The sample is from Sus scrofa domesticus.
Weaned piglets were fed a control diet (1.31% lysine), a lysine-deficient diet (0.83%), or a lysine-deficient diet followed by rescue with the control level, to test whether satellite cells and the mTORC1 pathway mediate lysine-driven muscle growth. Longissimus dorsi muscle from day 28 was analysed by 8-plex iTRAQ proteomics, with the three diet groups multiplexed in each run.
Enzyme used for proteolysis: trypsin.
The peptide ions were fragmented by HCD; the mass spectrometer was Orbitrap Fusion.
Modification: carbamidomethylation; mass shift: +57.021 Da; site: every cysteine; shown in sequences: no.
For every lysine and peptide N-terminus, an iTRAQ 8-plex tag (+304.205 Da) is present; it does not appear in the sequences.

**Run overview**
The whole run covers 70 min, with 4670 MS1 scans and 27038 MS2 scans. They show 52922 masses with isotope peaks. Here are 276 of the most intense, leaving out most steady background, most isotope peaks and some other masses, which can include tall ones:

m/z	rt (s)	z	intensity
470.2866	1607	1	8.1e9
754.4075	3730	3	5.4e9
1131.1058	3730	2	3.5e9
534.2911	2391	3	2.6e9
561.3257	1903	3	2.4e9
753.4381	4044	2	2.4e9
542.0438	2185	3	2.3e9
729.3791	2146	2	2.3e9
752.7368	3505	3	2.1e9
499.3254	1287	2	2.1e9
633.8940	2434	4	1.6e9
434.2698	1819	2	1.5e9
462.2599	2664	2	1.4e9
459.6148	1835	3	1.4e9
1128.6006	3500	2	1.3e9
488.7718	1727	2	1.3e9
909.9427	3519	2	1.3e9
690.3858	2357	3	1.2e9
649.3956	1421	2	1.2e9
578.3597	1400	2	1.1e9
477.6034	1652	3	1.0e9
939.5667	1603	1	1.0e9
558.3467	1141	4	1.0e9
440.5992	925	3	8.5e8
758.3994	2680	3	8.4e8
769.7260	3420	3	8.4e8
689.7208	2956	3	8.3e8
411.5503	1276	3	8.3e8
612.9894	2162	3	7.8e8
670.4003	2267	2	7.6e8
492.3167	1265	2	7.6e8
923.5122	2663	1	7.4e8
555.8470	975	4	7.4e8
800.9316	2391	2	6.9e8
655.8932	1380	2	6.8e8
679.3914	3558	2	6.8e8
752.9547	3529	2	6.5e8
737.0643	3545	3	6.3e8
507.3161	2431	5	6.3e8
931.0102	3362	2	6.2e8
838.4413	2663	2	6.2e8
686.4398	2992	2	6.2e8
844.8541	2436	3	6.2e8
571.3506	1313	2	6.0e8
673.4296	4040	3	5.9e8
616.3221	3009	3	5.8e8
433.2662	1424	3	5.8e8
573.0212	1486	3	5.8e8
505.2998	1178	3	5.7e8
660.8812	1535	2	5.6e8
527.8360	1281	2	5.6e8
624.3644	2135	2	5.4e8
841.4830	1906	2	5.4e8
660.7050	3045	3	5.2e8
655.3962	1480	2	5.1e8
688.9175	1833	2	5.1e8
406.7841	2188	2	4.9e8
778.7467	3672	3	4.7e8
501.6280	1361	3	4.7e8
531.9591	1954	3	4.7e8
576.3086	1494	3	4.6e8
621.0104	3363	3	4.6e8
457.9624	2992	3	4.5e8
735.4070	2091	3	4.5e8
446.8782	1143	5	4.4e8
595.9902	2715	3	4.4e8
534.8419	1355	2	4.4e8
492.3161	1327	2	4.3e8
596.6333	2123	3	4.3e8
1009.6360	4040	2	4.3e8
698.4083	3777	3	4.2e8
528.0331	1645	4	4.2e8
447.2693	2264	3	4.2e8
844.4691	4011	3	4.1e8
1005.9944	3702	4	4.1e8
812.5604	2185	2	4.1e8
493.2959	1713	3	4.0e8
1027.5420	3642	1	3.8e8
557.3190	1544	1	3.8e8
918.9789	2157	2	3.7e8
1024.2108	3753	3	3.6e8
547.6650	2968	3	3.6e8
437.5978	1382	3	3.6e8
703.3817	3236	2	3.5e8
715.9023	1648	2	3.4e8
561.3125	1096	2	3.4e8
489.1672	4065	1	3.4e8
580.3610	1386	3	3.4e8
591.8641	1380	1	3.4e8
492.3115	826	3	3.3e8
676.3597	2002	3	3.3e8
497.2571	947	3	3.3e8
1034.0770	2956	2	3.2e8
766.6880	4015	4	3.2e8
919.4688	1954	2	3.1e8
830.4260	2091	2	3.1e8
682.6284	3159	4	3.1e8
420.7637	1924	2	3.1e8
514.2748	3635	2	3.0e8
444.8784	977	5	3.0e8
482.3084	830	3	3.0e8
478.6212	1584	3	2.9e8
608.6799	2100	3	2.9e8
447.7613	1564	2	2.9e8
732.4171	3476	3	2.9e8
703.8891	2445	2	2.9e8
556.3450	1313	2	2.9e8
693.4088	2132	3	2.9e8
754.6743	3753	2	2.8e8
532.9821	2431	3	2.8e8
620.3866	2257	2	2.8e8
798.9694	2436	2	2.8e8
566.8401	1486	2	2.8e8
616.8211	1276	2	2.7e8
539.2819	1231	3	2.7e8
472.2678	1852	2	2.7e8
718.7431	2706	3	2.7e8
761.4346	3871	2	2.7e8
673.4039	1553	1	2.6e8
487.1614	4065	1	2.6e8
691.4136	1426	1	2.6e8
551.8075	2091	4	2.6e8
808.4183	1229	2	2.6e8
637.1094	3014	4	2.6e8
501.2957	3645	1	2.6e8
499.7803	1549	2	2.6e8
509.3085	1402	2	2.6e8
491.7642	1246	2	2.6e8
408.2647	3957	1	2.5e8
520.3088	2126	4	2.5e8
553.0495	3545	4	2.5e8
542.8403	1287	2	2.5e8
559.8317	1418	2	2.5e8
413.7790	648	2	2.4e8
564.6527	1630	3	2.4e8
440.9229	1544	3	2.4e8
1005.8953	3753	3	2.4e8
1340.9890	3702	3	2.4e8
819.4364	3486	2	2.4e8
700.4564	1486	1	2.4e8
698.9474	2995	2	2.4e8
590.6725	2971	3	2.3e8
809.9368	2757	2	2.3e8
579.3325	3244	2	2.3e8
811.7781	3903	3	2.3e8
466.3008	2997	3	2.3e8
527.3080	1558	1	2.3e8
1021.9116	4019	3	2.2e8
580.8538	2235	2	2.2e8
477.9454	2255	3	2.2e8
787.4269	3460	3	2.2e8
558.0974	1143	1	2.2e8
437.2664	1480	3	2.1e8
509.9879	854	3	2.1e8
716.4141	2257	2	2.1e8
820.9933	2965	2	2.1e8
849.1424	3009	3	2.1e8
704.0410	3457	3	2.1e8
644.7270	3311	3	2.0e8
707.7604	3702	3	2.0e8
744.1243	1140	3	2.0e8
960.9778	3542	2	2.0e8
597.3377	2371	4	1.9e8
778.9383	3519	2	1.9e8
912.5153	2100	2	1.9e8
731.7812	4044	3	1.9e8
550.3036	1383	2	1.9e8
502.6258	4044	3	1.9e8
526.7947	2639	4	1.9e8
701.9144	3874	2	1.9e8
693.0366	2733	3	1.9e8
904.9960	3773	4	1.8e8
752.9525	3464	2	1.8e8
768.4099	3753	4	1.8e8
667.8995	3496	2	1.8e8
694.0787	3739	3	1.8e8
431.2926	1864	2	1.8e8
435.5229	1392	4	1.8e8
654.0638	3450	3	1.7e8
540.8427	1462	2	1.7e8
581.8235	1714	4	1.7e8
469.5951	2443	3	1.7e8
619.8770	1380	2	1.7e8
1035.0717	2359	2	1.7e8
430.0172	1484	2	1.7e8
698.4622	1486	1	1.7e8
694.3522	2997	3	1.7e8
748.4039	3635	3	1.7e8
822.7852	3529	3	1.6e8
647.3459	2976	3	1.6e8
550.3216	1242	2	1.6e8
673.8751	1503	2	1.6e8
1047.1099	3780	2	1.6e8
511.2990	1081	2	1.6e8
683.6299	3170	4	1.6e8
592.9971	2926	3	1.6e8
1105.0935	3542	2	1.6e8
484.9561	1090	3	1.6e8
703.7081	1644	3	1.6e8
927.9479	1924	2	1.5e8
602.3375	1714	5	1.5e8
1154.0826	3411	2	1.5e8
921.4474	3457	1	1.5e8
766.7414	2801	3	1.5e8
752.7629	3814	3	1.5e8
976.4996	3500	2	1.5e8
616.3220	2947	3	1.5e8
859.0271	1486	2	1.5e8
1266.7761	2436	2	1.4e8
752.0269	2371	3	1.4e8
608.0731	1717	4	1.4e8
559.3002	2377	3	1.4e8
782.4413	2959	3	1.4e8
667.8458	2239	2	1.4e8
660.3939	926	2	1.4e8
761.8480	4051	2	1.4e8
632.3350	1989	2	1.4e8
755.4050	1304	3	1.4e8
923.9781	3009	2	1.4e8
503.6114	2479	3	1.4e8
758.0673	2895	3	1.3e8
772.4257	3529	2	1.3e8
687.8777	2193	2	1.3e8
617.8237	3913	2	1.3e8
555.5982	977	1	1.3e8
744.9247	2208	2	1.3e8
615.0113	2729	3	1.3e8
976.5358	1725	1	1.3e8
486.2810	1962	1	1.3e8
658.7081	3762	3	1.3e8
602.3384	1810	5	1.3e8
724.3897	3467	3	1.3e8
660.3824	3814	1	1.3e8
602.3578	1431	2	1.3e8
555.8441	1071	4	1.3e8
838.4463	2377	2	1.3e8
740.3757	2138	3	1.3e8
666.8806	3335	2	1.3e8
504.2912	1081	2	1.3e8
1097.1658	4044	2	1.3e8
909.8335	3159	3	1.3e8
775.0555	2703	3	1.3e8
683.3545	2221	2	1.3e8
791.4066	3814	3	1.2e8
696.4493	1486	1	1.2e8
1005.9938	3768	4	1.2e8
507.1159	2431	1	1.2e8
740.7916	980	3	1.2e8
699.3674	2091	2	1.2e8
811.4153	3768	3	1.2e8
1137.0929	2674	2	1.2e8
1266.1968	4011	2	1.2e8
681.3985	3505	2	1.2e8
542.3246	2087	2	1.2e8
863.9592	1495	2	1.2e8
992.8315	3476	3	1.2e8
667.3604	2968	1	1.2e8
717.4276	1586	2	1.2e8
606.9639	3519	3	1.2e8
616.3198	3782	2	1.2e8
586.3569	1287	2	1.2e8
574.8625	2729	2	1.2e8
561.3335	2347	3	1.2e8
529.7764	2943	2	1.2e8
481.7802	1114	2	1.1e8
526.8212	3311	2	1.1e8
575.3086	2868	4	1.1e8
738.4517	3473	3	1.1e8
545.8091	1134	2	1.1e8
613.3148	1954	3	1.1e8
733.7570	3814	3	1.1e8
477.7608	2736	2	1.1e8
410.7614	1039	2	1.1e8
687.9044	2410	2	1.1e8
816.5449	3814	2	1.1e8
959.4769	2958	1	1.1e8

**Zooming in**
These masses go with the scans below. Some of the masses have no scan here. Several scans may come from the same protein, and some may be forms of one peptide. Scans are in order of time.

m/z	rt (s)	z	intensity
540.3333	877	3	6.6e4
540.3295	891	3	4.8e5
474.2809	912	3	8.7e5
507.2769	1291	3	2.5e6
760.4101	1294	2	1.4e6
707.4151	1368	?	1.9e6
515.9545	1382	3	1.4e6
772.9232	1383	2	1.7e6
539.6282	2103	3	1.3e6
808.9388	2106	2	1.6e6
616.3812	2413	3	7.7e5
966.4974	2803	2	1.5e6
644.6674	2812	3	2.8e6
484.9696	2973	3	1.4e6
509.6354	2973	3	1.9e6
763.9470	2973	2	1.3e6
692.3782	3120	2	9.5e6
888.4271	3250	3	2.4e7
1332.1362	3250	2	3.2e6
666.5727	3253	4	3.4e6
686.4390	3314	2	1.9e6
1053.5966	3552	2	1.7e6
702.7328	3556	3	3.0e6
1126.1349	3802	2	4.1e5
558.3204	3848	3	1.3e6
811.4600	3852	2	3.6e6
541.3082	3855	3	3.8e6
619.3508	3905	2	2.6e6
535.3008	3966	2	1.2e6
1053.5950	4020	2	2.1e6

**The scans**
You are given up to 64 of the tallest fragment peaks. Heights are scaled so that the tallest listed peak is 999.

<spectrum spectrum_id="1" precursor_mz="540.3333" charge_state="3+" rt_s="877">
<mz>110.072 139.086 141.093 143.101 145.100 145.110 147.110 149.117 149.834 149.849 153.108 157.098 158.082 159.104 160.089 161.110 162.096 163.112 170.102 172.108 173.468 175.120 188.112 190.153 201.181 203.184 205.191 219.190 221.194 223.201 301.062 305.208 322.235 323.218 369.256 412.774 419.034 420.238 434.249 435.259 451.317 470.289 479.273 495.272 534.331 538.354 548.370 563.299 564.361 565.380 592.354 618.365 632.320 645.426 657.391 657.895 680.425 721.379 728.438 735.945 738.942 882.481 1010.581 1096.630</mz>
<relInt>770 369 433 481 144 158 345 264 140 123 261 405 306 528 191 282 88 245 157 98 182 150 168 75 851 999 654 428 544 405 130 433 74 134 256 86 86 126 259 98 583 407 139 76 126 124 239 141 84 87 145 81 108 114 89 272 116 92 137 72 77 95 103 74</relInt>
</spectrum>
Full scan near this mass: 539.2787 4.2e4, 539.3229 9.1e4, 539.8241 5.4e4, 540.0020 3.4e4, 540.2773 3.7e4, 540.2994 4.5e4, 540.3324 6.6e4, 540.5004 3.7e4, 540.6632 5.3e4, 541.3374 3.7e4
Possible peptides:
1) KSDAASK (90%)
Peak assignments: b1^2 369.26; b2^2 412.77; y1 451.32; b3^2 470.29; precursor-18^3 534.33; y2 538.35; y3-17 592.35; y4 680.43; y6 882.48

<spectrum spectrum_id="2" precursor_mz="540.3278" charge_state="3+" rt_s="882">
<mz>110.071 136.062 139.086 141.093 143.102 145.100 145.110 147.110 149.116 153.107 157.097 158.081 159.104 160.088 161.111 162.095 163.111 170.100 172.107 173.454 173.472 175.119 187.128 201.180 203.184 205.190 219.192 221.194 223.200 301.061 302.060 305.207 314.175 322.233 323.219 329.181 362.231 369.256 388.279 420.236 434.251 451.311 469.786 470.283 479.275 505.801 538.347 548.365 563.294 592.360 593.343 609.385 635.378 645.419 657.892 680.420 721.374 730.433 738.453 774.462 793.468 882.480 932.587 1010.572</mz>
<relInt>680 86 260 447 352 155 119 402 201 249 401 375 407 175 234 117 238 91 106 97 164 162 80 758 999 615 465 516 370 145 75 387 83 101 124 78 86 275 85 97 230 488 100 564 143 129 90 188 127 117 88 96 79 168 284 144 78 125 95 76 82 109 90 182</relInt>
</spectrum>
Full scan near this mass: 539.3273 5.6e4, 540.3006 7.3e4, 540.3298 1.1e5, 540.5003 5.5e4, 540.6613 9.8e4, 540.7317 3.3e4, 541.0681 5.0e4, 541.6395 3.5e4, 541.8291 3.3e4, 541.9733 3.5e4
Same precursor as scan 1 and at about the same time. Shared peaks include that scan's b1^2, b3^2, y1, y2, y4 and y6.
Possible peptides:
1) KSDAASK (90%)
Peak assignments: tag ion 305.21; b1^2 369.26; y1 451.31; b3^2 470.28; b4^2 505.80; y2 538.35; y3-17 592.36; y3 609.39; y4 680.42; y6 882.48

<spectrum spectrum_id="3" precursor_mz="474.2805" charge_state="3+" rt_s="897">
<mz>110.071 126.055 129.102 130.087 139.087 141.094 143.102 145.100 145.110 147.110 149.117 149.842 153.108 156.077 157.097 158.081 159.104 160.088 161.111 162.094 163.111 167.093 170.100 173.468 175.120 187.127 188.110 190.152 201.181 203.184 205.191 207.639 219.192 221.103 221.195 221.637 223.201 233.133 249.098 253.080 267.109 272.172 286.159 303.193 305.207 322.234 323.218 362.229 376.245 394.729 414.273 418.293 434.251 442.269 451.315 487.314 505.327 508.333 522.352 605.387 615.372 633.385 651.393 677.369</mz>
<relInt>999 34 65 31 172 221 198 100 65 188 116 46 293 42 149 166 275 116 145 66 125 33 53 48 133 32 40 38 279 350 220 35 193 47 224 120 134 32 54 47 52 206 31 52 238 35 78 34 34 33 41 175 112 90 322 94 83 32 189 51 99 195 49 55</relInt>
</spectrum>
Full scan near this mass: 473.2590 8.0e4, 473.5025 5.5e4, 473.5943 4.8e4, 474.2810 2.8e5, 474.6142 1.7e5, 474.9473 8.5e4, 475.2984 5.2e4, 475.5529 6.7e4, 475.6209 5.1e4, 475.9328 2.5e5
Possible peptides:
1) ISQHEAK (99%)
Peak assignments: imm H 110.07; y4^2 394.73; b1 418.29; y1 451.32; b2-18 487.31; b2 505.33; y2 522.35; a3 605.39; b3-18 615.37; b3 633.39; y3 651.39

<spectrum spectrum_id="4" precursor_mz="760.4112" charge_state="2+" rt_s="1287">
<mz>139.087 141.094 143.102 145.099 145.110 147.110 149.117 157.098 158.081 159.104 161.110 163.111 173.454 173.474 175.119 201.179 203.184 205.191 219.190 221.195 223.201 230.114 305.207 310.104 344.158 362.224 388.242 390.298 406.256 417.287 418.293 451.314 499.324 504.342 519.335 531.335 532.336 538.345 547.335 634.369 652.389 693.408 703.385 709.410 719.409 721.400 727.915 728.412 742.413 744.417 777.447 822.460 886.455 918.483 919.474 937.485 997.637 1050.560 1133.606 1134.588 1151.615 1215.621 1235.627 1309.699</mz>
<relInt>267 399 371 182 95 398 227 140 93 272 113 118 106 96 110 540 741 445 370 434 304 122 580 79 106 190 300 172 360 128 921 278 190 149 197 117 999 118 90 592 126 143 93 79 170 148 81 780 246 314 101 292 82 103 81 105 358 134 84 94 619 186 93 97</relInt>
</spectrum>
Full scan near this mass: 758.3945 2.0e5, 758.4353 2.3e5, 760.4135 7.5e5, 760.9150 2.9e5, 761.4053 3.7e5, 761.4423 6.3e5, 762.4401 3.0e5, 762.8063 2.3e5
Possible peptides:
1) TLDSM(ox)NSK (90%)
Peak assignments: b1 406.26; y1 451.31; b2 519.34; y2 538.35; b3 634.37; y3 652.39; a4 693.41; b4-18 703.39; b4 721.40; precursor-64^2 728.41; y5-64 822.46; y5 886.46; y6-64 937.49; y7-64 1050.56

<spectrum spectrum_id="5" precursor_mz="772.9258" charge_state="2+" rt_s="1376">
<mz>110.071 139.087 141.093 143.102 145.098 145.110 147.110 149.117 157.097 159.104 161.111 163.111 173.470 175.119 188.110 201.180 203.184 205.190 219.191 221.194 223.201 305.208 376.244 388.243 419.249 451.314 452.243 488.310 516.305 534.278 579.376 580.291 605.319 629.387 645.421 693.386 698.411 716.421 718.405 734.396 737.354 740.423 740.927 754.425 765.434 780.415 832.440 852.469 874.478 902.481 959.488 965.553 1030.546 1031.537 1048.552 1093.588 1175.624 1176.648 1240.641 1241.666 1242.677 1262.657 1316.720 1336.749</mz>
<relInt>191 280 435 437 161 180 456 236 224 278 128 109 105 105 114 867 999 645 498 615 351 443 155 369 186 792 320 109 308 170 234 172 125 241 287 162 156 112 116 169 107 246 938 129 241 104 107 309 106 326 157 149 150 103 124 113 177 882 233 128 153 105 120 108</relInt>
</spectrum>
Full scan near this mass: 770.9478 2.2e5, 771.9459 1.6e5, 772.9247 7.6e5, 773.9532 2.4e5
Possible peptides:
1) M(ox)QLSGEGAK (90%)
Peak assignments: tag ion 305.21; y1 451.31; b1 452.24; b2-64 516.31; y3 579.38; b3-64 629.39; b3 693.39; b4-64 716.42; precursor-64^2 740.93; y5 765.43; b4 780.42; y6 852.47; b6-64 902.48; y7 965.55; b8-64 1030.55

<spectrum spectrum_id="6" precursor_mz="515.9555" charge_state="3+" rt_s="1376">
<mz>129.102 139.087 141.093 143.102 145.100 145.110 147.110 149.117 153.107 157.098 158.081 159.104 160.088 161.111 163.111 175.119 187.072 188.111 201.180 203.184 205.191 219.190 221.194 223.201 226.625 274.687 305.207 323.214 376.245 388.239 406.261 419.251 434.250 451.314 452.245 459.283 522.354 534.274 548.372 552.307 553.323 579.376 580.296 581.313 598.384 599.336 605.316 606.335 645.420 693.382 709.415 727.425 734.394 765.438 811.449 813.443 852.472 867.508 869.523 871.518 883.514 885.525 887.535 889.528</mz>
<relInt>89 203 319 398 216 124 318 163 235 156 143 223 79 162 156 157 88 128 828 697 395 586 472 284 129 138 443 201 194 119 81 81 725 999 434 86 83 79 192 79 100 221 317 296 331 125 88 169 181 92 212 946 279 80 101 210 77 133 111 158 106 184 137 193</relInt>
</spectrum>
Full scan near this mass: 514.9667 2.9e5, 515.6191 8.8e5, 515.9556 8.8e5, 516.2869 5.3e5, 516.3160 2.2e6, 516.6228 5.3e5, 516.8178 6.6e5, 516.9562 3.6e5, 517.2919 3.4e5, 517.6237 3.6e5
Possible peptides:
1) M(ox)QLSGEGAK selected as M+1 (99%)
Peak assignments: y1 451.31; b1 452.25; y2 522.35; a2 552.31; y3 579.38; b2 580.30; b3 693.38; y5 765.44; y6 852.47

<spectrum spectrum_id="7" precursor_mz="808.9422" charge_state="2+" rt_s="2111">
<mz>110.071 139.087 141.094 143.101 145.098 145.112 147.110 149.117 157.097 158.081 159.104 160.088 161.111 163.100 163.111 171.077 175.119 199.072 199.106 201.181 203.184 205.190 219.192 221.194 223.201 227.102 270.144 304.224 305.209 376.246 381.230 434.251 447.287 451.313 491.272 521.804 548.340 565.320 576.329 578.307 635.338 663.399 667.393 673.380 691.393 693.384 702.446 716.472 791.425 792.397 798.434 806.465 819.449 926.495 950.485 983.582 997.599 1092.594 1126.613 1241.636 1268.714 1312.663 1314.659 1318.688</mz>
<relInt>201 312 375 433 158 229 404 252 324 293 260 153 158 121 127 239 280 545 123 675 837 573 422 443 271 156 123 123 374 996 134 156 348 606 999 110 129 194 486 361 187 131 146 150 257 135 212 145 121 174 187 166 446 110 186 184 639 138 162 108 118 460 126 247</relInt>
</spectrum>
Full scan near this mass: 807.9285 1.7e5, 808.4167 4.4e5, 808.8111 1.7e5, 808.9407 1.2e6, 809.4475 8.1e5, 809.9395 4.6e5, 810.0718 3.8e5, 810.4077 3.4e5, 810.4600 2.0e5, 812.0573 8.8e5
Possible peptides:
1) AN(deam)SLQMSEK (99%)
Peak assignments: b1 376.25; y1 451.31; b2 491.27; b3 578.31; a4 663.40; y3 667.39; b4-18 673.38; b4 691.39; y4 798.43; b5 819.45; y5 926.50; b6 950.49; y7 1126.61; y8 1241.64

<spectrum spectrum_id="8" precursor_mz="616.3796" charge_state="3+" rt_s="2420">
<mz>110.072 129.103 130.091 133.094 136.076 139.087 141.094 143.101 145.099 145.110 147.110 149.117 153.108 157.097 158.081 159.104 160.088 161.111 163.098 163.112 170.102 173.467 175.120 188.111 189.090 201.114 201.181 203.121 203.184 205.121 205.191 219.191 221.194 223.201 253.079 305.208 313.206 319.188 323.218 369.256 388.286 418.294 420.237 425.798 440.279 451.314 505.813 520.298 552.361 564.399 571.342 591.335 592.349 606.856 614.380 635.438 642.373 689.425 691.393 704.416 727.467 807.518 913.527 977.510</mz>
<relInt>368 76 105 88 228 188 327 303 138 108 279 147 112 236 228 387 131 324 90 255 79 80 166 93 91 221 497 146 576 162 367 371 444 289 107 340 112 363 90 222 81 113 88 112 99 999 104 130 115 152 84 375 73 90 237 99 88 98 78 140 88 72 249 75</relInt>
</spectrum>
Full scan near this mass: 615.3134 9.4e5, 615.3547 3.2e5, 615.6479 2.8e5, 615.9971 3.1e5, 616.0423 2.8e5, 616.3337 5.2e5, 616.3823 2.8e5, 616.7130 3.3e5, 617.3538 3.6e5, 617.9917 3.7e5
Possible peptides:
1) KLCMAALK (99%)
Peak assignments: b1^2 369.26; b2^2 425.80; y1 451.31; b3^2 505.81; y2 564.40; b4^2 571.34; b5^2 606.86; y3 635.44; b6^2 642.37

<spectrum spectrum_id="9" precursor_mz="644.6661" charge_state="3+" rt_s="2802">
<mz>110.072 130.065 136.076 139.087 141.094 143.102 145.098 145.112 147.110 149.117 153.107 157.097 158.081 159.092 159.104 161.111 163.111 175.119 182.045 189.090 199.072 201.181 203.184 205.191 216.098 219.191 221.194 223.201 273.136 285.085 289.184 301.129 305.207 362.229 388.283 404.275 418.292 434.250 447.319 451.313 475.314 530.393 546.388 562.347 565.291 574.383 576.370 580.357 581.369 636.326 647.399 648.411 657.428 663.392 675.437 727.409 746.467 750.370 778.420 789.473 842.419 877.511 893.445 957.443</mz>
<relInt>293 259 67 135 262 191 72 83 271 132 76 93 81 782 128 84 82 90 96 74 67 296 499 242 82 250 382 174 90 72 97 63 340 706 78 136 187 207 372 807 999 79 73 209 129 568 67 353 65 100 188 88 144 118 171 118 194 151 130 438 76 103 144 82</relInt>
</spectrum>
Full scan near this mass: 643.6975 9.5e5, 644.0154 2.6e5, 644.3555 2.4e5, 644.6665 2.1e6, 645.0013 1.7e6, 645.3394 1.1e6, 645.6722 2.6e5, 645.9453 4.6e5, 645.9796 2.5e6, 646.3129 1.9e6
Possible peptides:
1) GIVTNWDDM(ox)EK (99%)
Peak assignments: imm W 159.09; internal-TN 216.10; internal-NW 301.13; b1 362.23; a2 447.32; y1 451.31; b2 475.31; a3 546.39; y2-18 562.35; b3 574.38; y2 580.36; b4-18 657.43; y3-64 663.39; b4 675.44; y4-64 778.42; b5 789.47; y4 842.42; y5-64 893.45; y5 957.44

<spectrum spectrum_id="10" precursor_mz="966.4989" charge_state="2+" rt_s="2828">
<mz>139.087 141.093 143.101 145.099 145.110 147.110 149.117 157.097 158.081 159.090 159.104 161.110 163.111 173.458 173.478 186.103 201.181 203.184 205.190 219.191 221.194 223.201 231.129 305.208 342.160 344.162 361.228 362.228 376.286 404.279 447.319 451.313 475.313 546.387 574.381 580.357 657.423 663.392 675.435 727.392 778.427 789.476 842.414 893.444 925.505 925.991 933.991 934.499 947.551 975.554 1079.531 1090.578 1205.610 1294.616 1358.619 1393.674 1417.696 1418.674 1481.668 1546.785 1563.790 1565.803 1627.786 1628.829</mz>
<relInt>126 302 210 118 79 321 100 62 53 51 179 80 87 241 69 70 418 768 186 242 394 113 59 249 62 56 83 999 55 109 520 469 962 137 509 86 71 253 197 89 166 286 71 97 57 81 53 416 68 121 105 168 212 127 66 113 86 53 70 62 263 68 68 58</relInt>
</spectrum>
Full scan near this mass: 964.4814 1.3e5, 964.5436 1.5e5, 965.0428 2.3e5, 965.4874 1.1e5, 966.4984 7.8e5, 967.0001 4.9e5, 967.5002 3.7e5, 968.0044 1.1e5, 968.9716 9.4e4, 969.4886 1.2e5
The same neutral mass as scan 9, in a different charge state and at about the same time. Shared peaks include that scan's b1, b2, b3, b4, b5, y1, y2 and y4.
Possible peptides:
1) GIVTNWDDM(ox)EK (99%)
Peak assignments: imm W 159.09; b1 362.23; a2 447.32; y1 451.31; b2 475.31; a3 546.39; b3 574.38; y2 580.36; b4-18 657.42; y3-64 663.39; b4 675.44; y3 727.39; b5 789.48; y4 842.41; y5-64 893.44; precursor-64^2 934.50; a6 947.55; b6 975.55; y6-64 1079.53; b7 1090.58; b8 1205.61; y8-64 1294.62; y8 1358.62; y9-64 1393.67; b10 1481.67

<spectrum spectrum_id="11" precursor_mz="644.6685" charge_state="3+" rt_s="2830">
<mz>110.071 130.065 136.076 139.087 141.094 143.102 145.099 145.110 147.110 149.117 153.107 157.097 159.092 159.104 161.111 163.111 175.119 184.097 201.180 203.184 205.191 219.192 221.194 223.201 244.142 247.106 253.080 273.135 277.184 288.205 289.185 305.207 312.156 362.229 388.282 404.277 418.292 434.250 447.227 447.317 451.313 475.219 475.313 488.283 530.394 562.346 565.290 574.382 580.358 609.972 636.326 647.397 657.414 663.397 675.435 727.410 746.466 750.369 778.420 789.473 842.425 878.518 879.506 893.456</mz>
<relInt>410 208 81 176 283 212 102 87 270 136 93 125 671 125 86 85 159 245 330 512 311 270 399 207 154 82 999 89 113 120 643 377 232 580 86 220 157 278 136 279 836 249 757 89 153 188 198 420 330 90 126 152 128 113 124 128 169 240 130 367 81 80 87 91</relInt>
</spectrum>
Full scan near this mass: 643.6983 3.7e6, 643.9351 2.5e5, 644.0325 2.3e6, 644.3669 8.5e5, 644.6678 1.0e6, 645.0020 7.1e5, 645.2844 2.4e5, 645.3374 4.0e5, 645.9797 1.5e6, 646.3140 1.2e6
The same neutral mass as scan 10, in a different charge state and at about the same time. Recurring here: scan 10's b1, b2, b3, b4, b5, y1, y2 and y4.
Possible peptides:
1) GIVTNWDDM(ox)EK (98%)
Peak assignments: imm W 159.09; b1 362.23; a2 447.32; y1 451.31; b2 475.31; y2-18 562.35; b3 574.38; y2 580.36; b4-18 657.41; y3-64 663.40; b4 675.44; y3 727.41; y4-64 778.42; b5 789.47; y4 842.43

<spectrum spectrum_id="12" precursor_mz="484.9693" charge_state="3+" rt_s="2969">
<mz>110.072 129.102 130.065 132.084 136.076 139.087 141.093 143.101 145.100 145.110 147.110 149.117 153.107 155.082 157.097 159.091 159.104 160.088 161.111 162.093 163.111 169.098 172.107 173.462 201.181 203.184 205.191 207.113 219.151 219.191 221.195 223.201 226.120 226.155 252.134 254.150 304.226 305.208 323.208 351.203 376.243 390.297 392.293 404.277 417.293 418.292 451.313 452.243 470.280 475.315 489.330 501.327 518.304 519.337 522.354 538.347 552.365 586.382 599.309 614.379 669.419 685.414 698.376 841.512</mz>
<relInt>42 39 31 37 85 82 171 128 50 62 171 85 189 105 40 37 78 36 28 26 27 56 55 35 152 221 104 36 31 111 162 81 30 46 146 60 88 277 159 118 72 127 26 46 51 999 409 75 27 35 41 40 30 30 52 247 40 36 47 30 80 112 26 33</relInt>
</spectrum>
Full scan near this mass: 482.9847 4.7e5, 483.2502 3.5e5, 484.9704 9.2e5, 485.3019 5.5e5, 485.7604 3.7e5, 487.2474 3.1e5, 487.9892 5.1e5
Possible peptides:
1) IPPGVFSK (99%)
Peak assignments: internal-PPG 252.13; internal-PGV 254.15; internal-PPGV 351.20; a1 390.30; b1 418.29; y1 451.31; y7^2 518.30; y2 538.35; b4 669.42; y3 685.41; y5 841.51

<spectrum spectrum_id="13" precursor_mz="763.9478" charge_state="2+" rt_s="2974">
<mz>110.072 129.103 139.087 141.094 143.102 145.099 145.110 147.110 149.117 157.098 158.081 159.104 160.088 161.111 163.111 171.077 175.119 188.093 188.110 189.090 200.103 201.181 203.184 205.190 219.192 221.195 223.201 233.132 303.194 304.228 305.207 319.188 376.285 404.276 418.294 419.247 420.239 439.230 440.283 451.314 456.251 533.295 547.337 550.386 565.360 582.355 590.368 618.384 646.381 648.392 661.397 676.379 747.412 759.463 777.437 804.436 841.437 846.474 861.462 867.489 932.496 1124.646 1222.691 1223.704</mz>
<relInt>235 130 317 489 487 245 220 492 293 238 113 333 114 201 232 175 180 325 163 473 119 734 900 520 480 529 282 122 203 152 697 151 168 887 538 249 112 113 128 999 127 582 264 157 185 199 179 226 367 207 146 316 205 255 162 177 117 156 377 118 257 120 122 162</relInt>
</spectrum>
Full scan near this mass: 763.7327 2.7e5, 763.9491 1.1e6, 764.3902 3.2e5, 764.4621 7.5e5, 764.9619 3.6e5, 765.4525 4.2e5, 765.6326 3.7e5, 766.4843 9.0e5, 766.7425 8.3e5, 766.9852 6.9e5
Possible peptides:
1) VWAANVMK (70%)
Peak assignments: a1 376.29; b1 404.28; y1 451.31; y2 582.36; b2 590.37; b3 661.40; b5 846.47

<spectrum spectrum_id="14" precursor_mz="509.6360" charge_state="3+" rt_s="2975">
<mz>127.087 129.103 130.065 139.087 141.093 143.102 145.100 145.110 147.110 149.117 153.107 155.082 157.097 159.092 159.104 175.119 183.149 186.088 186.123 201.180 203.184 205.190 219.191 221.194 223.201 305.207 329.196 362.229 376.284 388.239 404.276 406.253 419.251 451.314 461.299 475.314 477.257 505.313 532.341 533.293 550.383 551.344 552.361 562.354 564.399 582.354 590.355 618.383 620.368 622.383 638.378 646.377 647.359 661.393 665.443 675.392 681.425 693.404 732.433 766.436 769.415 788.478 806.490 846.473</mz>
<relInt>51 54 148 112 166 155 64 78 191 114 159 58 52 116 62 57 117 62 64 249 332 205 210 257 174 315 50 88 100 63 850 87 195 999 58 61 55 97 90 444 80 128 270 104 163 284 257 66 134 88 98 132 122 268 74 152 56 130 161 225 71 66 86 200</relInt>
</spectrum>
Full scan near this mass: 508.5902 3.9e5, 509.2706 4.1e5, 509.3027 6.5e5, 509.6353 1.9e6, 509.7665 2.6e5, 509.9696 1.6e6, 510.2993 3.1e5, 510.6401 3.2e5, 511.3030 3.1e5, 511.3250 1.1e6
Possible peptides:
1) VWAANVMK (99%)
Peak assignments: imm W 159.09; a1 376.28; b1 404.28; y1 451.31; a2 562.35; y2 582.35; b2 590.36; b3 661.39; y3 681.43; b4 732.43; b5 846.47

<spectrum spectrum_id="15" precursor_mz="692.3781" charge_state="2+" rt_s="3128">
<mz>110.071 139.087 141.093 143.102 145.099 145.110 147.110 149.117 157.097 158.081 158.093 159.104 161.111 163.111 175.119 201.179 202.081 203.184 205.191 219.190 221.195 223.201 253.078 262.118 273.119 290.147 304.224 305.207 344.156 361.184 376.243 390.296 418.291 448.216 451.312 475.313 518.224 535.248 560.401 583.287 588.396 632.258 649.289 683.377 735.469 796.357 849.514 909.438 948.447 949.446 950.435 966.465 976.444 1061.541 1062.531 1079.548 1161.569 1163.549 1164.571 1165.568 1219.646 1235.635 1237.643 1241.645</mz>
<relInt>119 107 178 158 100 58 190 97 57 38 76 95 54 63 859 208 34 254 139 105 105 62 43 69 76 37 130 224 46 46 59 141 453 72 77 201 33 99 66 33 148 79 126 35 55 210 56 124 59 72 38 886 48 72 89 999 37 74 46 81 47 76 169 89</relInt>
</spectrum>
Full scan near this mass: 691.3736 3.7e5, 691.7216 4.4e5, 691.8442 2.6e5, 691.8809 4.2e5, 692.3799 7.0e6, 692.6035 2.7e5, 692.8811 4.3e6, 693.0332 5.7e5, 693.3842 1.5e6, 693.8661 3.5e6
Possible peptides:
1) IGLFNSSADR (99%)
Peak assignments: y1-17 158.09; y1 175.12; internal-NS 202.08; internal-FN 262.12; y2-17 273.12; y2 290.15; y3-17 344.16; y3 361.18; a1 390.30; b1 418.29; y4 448.22; b2 475.31; y5-17 518.22; y5 535.25; a3 560.40; b3 588.40; y6-17 632.26; y6 649.29; precursor-18^2 683.38; b4 735.47; y7 796.36; b5 849.51; y8 909.44; y9-18 948.45; y9-17 949.45; y9 966.47

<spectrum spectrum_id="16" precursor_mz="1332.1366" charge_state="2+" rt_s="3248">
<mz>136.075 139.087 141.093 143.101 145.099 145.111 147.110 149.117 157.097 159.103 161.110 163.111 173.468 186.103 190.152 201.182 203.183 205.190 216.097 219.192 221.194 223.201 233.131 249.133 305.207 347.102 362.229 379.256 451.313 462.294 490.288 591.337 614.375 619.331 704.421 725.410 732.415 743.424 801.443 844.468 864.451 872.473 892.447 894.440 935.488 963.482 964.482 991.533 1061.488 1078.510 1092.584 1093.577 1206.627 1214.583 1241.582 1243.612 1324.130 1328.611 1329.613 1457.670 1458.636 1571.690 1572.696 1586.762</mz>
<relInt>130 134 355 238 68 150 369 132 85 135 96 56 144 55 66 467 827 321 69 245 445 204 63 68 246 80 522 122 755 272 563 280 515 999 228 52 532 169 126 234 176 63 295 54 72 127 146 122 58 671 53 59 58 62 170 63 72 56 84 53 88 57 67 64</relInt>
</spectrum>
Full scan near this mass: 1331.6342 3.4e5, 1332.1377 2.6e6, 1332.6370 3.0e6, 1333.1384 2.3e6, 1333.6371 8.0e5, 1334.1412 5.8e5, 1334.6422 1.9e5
Possible peptides:
1) GQELCADYSENTFTEYK (99%)
Peak assignments: imm Y 136.08; internal-NT 216.10; internal-CAD 347.10; b1 362.23; y1 451.31; a2 462.29; b2 490.29; a3 591.34; y2 614.38; b3 619.33; a4 704.42; y3-18 725.41; b4 732.42; y3 743.42; y4 844.47; a5 864.45; b5 892.45; a6 935.49; b6 963.48; b6 M+1 964.48; y5 991.53; b7-17 1061.49; b7 1078.51; y6 1092.58; y7 1206.63; b8 1241.58; b9 1328.61; b9 M+1 1329.61; b10 1457.67; b11 1571.69; b11 M+1 1572.70

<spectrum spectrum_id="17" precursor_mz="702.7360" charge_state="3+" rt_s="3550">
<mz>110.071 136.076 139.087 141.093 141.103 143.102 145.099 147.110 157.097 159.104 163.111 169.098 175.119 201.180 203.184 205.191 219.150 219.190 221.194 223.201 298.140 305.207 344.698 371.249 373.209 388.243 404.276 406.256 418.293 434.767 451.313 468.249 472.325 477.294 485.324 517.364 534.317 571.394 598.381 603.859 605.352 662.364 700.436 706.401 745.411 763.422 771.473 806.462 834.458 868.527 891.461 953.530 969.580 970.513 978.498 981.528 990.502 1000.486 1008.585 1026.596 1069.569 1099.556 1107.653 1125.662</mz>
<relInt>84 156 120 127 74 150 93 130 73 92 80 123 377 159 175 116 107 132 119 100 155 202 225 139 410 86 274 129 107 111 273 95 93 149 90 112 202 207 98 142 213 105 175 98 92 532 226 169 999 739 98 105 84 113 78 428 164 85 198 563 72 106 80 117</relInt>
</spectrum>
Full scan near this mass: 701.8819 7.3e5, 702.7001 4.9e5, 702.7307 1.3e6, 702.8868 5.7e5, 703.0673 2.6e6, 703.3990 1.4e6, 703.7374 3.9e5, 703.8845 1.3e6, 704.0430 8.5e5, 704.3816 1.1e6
Possible peptides:
1) TAGATGAFVGTPAEVALIR (99%)
Peak assignments: internal-PA-28 141.10; internal-VG 157.10; internal-PA 169.10; y1 175.12; internal-PAE 298.14; b1 406.26; y8^2 434.77; internal-PAEVA 468.25; y4 472.33; b2 477.29; b3 534.32; y5 571.39; b4 605.35; y6 700.44; b5 706.40; b6-18 745.41; b6 763.42; y7 771.47; a7 806.46; b7 834.46; y8 868.53; a8 953.53; y9 969.58; b8 981.53; y10-18 1008.59; y10 1026.60; y11-18 1107.65; y11 1125.66

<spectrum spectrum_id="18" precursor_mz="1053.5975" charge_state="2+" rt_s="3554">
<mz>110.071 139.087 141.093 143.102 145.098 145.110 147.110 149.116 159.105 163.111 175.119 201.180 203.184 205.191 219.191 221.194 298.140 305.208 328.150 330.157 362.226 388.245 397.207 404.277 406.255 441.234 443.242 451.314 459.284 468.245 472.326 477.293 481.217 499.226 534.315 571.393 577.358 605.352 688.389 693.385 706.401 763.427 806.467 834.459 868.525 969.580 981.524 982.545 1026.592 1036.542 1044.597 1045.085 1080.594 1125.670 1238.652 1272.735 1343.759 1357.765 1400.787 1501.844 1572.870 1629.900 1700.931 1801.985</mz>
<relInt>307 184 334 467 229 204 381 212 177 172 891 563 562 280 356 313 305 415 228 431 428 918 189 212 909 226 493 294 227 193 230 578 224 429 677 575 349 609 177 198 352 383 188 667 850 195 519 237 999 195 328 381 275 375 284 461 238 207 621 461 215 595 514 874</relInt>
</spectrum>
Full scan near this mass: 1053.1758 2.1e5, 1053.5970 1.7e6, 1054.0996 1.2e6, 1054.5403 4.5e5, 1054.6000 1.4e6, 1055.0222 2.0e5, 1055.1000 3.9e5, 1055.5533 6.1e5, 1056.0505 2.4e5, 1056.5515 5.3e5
Same neutral mass as scan 17, at another charge and at about the same time. The peaks in common include that scan's b8, y1, y4, y5, y8, y9, y10 and y11.
Possible peptides:
1) TAGATGAFVGTPAEVALIR (99%)
Peak assignments: y1 175.12; internal-PAE 298.14; internal-PAEV 397.21; b1 406.26; b2-18 459.28; internal-PAEVA 468.25; y4 472.33; b2 477.29; b3 534.32; y5 571.39; a4 577.36; b4 605.35; b5-18 688.39; b5 706.40; b6 763.43; a7 806.47; b7 834.46; y8 868.53; y9 969.58; b8 981.52; y10 1026.59; precursor-18^2 1044.60; precursor-17^2 1045.09; b9 1080.59; y11 1125.67; b11 1238.65; y12 1272.74; y13 1343.76; y14 1400.79; y15 1501.84; y16 1572.87; y17 1629.90; y18 1700.93

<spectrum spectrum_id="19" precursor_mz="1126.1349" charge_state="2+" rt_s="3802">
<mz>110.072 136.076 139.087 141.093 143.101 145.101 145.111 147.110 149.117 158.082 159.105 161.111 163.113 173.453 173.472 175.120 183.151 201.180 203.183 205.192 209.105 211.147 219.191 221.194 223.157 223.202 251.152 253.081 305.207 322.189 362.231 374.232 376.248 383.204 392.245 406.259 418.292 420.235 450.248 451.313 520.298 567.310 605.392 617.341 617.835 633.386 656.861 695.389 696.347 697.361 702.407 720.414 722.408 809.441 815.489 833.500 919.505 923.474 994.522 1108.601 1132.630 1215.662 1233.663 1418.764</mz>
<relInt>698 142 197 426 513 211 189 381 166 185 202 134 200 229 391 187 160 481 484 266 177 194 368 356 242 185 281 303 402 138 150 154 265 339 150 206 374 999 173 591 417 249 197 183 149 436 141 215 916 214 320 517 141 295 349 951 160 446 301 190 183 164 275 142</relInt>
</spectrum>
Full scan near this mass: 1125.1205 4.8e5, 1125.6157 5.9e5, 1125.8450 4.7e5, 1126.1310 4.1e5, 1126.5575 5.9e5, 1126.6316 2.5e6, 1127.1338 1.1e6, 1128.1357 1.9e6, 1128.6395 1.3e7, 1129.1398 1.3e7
Possible peptides:
1) TNISLPSDTPLILQAHIN (99%)
Peak assignments: imm H 110.07; internal-AHI 322.19; y3 383.20; b1 406.26; internal-LQAH 450.25; b2 520.30; a3 605.39; y11^2 617.84; b3 633.39; y6 695.39; b4-18 702.41; b4 720.41; b5-18 815.49; b5 833.50; b8 1132.63; b9-18 1215.66; b9 1233.66; y13 1418.76

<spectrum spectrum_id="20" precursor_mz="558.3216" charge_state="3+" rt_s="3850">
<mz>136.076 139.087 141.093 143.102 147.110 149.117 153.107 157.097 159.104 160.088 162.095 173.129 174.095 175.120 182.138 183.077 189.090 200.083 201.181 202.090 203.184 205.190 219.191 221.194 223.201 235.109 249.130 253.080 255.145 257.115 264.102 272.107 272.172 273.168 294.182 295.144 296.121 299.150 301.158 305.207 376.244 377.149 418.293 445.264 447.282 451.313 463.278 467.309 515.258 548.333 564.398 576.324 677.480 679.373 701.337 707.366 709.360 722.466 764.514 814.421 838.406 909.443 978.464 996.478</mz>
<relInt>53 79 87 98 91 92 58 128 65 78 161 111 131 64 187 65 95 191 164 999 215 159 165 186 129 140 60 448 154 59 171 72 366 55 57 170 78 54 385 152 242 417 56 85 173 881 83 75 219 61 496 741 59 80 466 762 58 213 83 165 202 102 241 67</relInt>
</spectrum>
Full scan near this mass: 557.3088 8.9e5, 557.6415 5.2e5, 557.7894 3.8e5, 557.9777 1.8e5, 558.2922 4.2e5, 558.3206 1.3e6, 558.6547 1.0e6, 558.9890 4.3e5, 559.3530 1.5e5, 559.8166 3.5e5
Possible peptides:
1) AAEMMASLLK (99%)
Peak assignments: b1 376.24; b2 447.28; y1 451.31; a3 548.33; y2 564.40; b3 576.32; y3 677.48; a4 679.37; b4 707.37; y4 764.51; b5 838.41; b6 909.44; b7-18 978.46; b7 996.48

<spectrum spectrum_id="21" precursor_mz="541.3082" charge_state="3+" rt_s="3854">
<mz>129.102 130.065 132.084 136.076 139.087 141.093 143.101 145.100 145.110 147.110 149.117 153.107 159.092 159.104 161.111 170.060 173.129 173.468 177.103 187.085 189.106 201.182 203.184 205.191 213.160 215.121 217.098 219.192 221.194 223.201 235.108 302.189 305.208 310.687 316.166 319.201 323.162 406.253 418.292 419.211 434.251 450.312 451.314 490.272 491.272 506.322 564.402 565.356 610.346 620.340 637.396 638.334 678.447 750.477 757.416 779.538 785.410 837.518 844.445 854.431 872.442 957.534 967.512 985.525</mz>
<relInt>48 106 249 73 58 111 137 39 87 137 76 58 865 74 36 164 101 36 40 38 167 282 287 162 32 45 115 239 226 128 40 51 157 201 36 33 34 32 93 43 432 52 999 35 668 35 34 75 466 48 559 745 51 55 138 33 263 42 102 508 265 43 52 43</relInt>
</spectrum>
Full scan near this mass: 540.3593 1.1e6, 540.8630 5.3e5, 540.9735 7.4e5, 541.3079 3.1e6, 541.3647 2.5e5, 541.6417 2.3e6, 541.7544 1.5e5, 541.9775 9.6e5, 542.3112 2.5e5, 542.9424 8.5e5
Possible peptides:
1) EGFFSLWK (99%)
Peak assignments: imm W 159.09; internal-FS-18 217.10; internal-FS 235.11; y2-17^2 310.69; y2^2 319.20; a1 406.25; b1 434.25; y1 451.31; b2 491.27; a3 610.35; b3-18 620.34; y2 637.40; b3 638.33; y3 750.48; a4 757.42; b4 785.41; y4 837.52; a5 844.45; b5-18 854.43; b5 872.44; a6 957.53; b6-18 967.51; b6 985.53

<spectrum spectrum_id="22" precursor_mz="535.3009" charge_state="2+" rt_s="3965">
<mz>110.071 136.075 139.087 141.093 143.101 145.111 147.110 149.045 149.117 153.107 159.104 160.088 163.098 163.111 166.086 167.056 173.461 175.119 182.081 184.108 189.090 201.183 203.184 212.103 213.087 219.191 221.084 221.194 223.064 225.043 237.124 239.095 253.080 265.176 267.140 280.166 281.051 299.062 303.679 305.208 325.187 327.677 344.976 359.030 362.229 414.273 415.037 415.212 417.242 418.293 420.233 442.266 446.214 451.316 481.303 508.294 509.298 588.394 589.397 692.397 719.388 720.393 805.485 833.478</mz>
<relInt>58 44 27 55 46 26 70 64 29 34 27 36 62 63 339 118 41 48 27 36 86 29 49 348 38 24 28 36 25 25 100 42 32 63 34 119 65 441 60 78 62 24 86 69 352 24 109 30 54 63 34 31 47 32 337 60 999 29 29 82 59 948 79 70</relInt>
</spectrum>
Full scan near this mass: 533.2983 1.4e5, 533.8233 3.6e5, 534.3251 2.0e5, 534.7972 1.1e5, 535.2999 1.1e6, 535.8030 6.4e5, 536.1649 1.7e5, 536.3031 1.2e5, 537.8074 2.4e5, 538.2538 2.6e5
Possible peptides:
1) GFPNLAF (90%)
Peak assignments: y1 166.09; internal-PN-28 184.11; internal-PN 212.10; y2 237.12; internal-PNL 325.19; b1 362.23; a2 481.30; b2 509.30; a4 692.40; b4 720.39; a5 805.49; b5 833.48

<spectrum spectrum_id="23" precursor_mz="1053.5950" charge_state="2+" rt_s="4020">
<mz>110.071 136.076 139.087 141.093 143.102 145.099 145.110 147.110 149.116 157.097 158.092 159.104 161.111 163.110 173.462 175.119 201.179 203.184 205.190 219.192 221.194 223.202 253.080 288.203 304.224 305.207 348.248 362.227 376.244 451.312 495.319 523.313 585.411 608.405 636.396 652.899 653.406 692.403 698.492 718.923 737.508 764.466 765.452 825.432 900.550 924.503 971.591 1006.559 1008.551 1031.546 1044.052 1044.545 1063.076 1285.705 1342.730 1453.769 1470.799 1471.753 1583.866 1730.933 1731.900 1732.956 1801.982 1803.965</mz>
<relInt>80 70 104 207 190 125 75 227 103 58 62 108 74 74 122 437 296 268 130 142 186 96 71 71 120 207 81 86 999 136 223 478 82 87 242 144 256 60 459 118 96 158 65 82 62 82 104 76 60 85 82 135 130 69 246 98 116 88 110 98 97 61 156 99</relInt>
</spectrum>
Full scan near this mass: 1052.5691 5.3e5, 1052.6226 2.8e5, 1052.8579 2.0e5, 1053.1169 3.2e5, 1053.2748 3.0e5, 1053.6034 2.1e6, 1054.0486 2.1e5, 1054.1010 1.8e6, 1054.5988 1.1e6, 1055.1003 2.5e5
Possible peptides:
1) AFLQGGQEASDIALLLR (99%)
Peak assignments: y1-17 158.09; y1 175.12; y2 288.20; a1 348.25; b1 376.24; a2 495.32; b2 523.31; y5 585.41; a3 608.41; b3 636.40; y6 698.49; b4 764.47; y8 900.55; y9 971.59; b7 1006.56; y12 1285.71; y13 1342.73; y14-17 1453.77; y14 1470.80; y15 1583.87; y16 1730.93; b15-17 1801.98

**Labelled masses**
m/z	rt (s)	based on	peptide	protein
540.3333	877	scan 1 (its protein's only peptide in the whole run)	KSDAASK	EIF3M (rests on one peptide)
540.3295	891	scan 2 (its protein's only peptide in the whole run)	KSDAASK	EIF3M (rests on one peptide)
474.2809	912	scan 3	ISQHEAK	KIF5B
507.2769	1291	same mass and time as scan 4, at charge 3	TLDSM(ox)NSK	Glycogen [starch] synthase (A0A8D0UKD8)
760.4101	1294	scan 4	TLDSM(ox)NSK	Glycogen [starch] synthase (A0A8D0UKD8)
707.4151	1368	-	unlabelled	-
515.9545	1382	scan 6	M(ox)QLSGEGAK selected as M+1	SLC25A11
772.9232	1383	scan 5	M(ox)QLSGEGAK	SLC25A11
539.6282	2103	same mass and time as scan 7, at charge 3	AN(deam)SLQMSEK	Nebulin isoform 3 (A0A481BBQ7)
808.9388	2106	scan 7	AN(deam)SLQMSEK	Nebulin isoform 3 (A0A481BBQ7)
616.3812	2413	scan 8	KLCMAALK	Vitamin D-binding protein (A0A8D0T3D6)
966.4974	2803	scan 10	GIVTNWDDM(ox)EK	ACTB
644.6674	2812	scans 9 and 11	GIVTNWDDM(ox)EK	ACTB
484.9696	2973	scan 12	IPPGVFSK	PRELP
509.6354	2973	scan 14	VWAANVMK	Nebulin isoform 3 (A0A481BBQ7)
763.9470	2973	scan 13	VWAANVMK (uncertain)	Nebulin isoform 3 (A0A481BBQ7), if the peptide is right
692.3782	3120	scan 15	IGLFNSSADR	Glycogen [starch] synthase (A0A8D0UKD8)
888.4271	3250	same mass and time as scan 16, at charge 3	GQELCADYSENTFTEYK	Vitamin D-binding protein (A0A8D0T3D6)
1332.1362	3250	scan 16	GQELCADYSENTFTEYK	Vitamin D-binding protein (A0A8D0T3D6)
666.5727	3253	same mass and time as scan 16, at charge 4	GQELCADYSENTFTEYK	Vitamin D-binding protein (A0A8D0T3D6)
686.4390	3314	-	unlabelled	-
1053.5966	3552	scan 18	TAGATGAFVGTPAEVALIR	SLC25A11
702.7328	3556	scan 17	TAGATGAFVGTPAEVALIR	SLC25A11
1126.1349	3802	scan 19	TNISLPSDTPLILQAHIN	Nebulin isoform 3 (A0A481BBQ7)
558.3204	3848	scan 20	AAEMMASLLK	KIF5B
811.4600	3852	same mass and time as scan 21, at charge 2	EGFFSLWK	SLC25A11
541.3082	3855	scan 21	EGFFSLWK	SLC25A11
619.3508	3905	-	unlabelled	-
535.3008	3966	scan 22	GFPNLAF	PRELP
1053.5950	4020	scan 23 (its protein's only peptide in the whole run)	AFLQGGQEASDIALLLR	DCTN1 (rests on one peptide)

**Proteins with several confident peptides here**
- Scans 3 and 20: 2 peptides of Kinesin-like protein (KIF5B, F1RWC5). These scans cover residues 551-560 and 636-642 of its 963 residues.
- Scans 4 and 15: 2 peptides of Glycogen [starch] synthase (A0A8D0UKD8). These scans cover residues 90-97 and 470-479 of its 744 residues.
- Scans 5, 6, 17, 18 and 21: 3 peptides of Mitochondrial 2-oxoglutarate/malate carrier protein (SLC25A11, F1RFX9). These scans cover residues 68-76, 147-165 and 292-299 of its 333 residues.
- Scans 7, 14 and 19: 3 peptides of Nebulin isoform 3 (A0A481BBQ7). These scans cover residues 3413-3421, 3432-3449 and 3761-3768 of its 6704 residues. Scan 13 may belong here too.
- Scans 8 and 16: 2 peptides of Vitamin D-binding protein (GC, A0A8D0T3D6). These scans cover residues 132-139 and 415-431 of its 485 residues.
- Scans 12 and 22: 2 peptides of Proline and arginine rich end leucine rich repeat protein (PRELP, A0A8D0N186). These scans cover residues 228-235 and 306-312 of its 424 residues.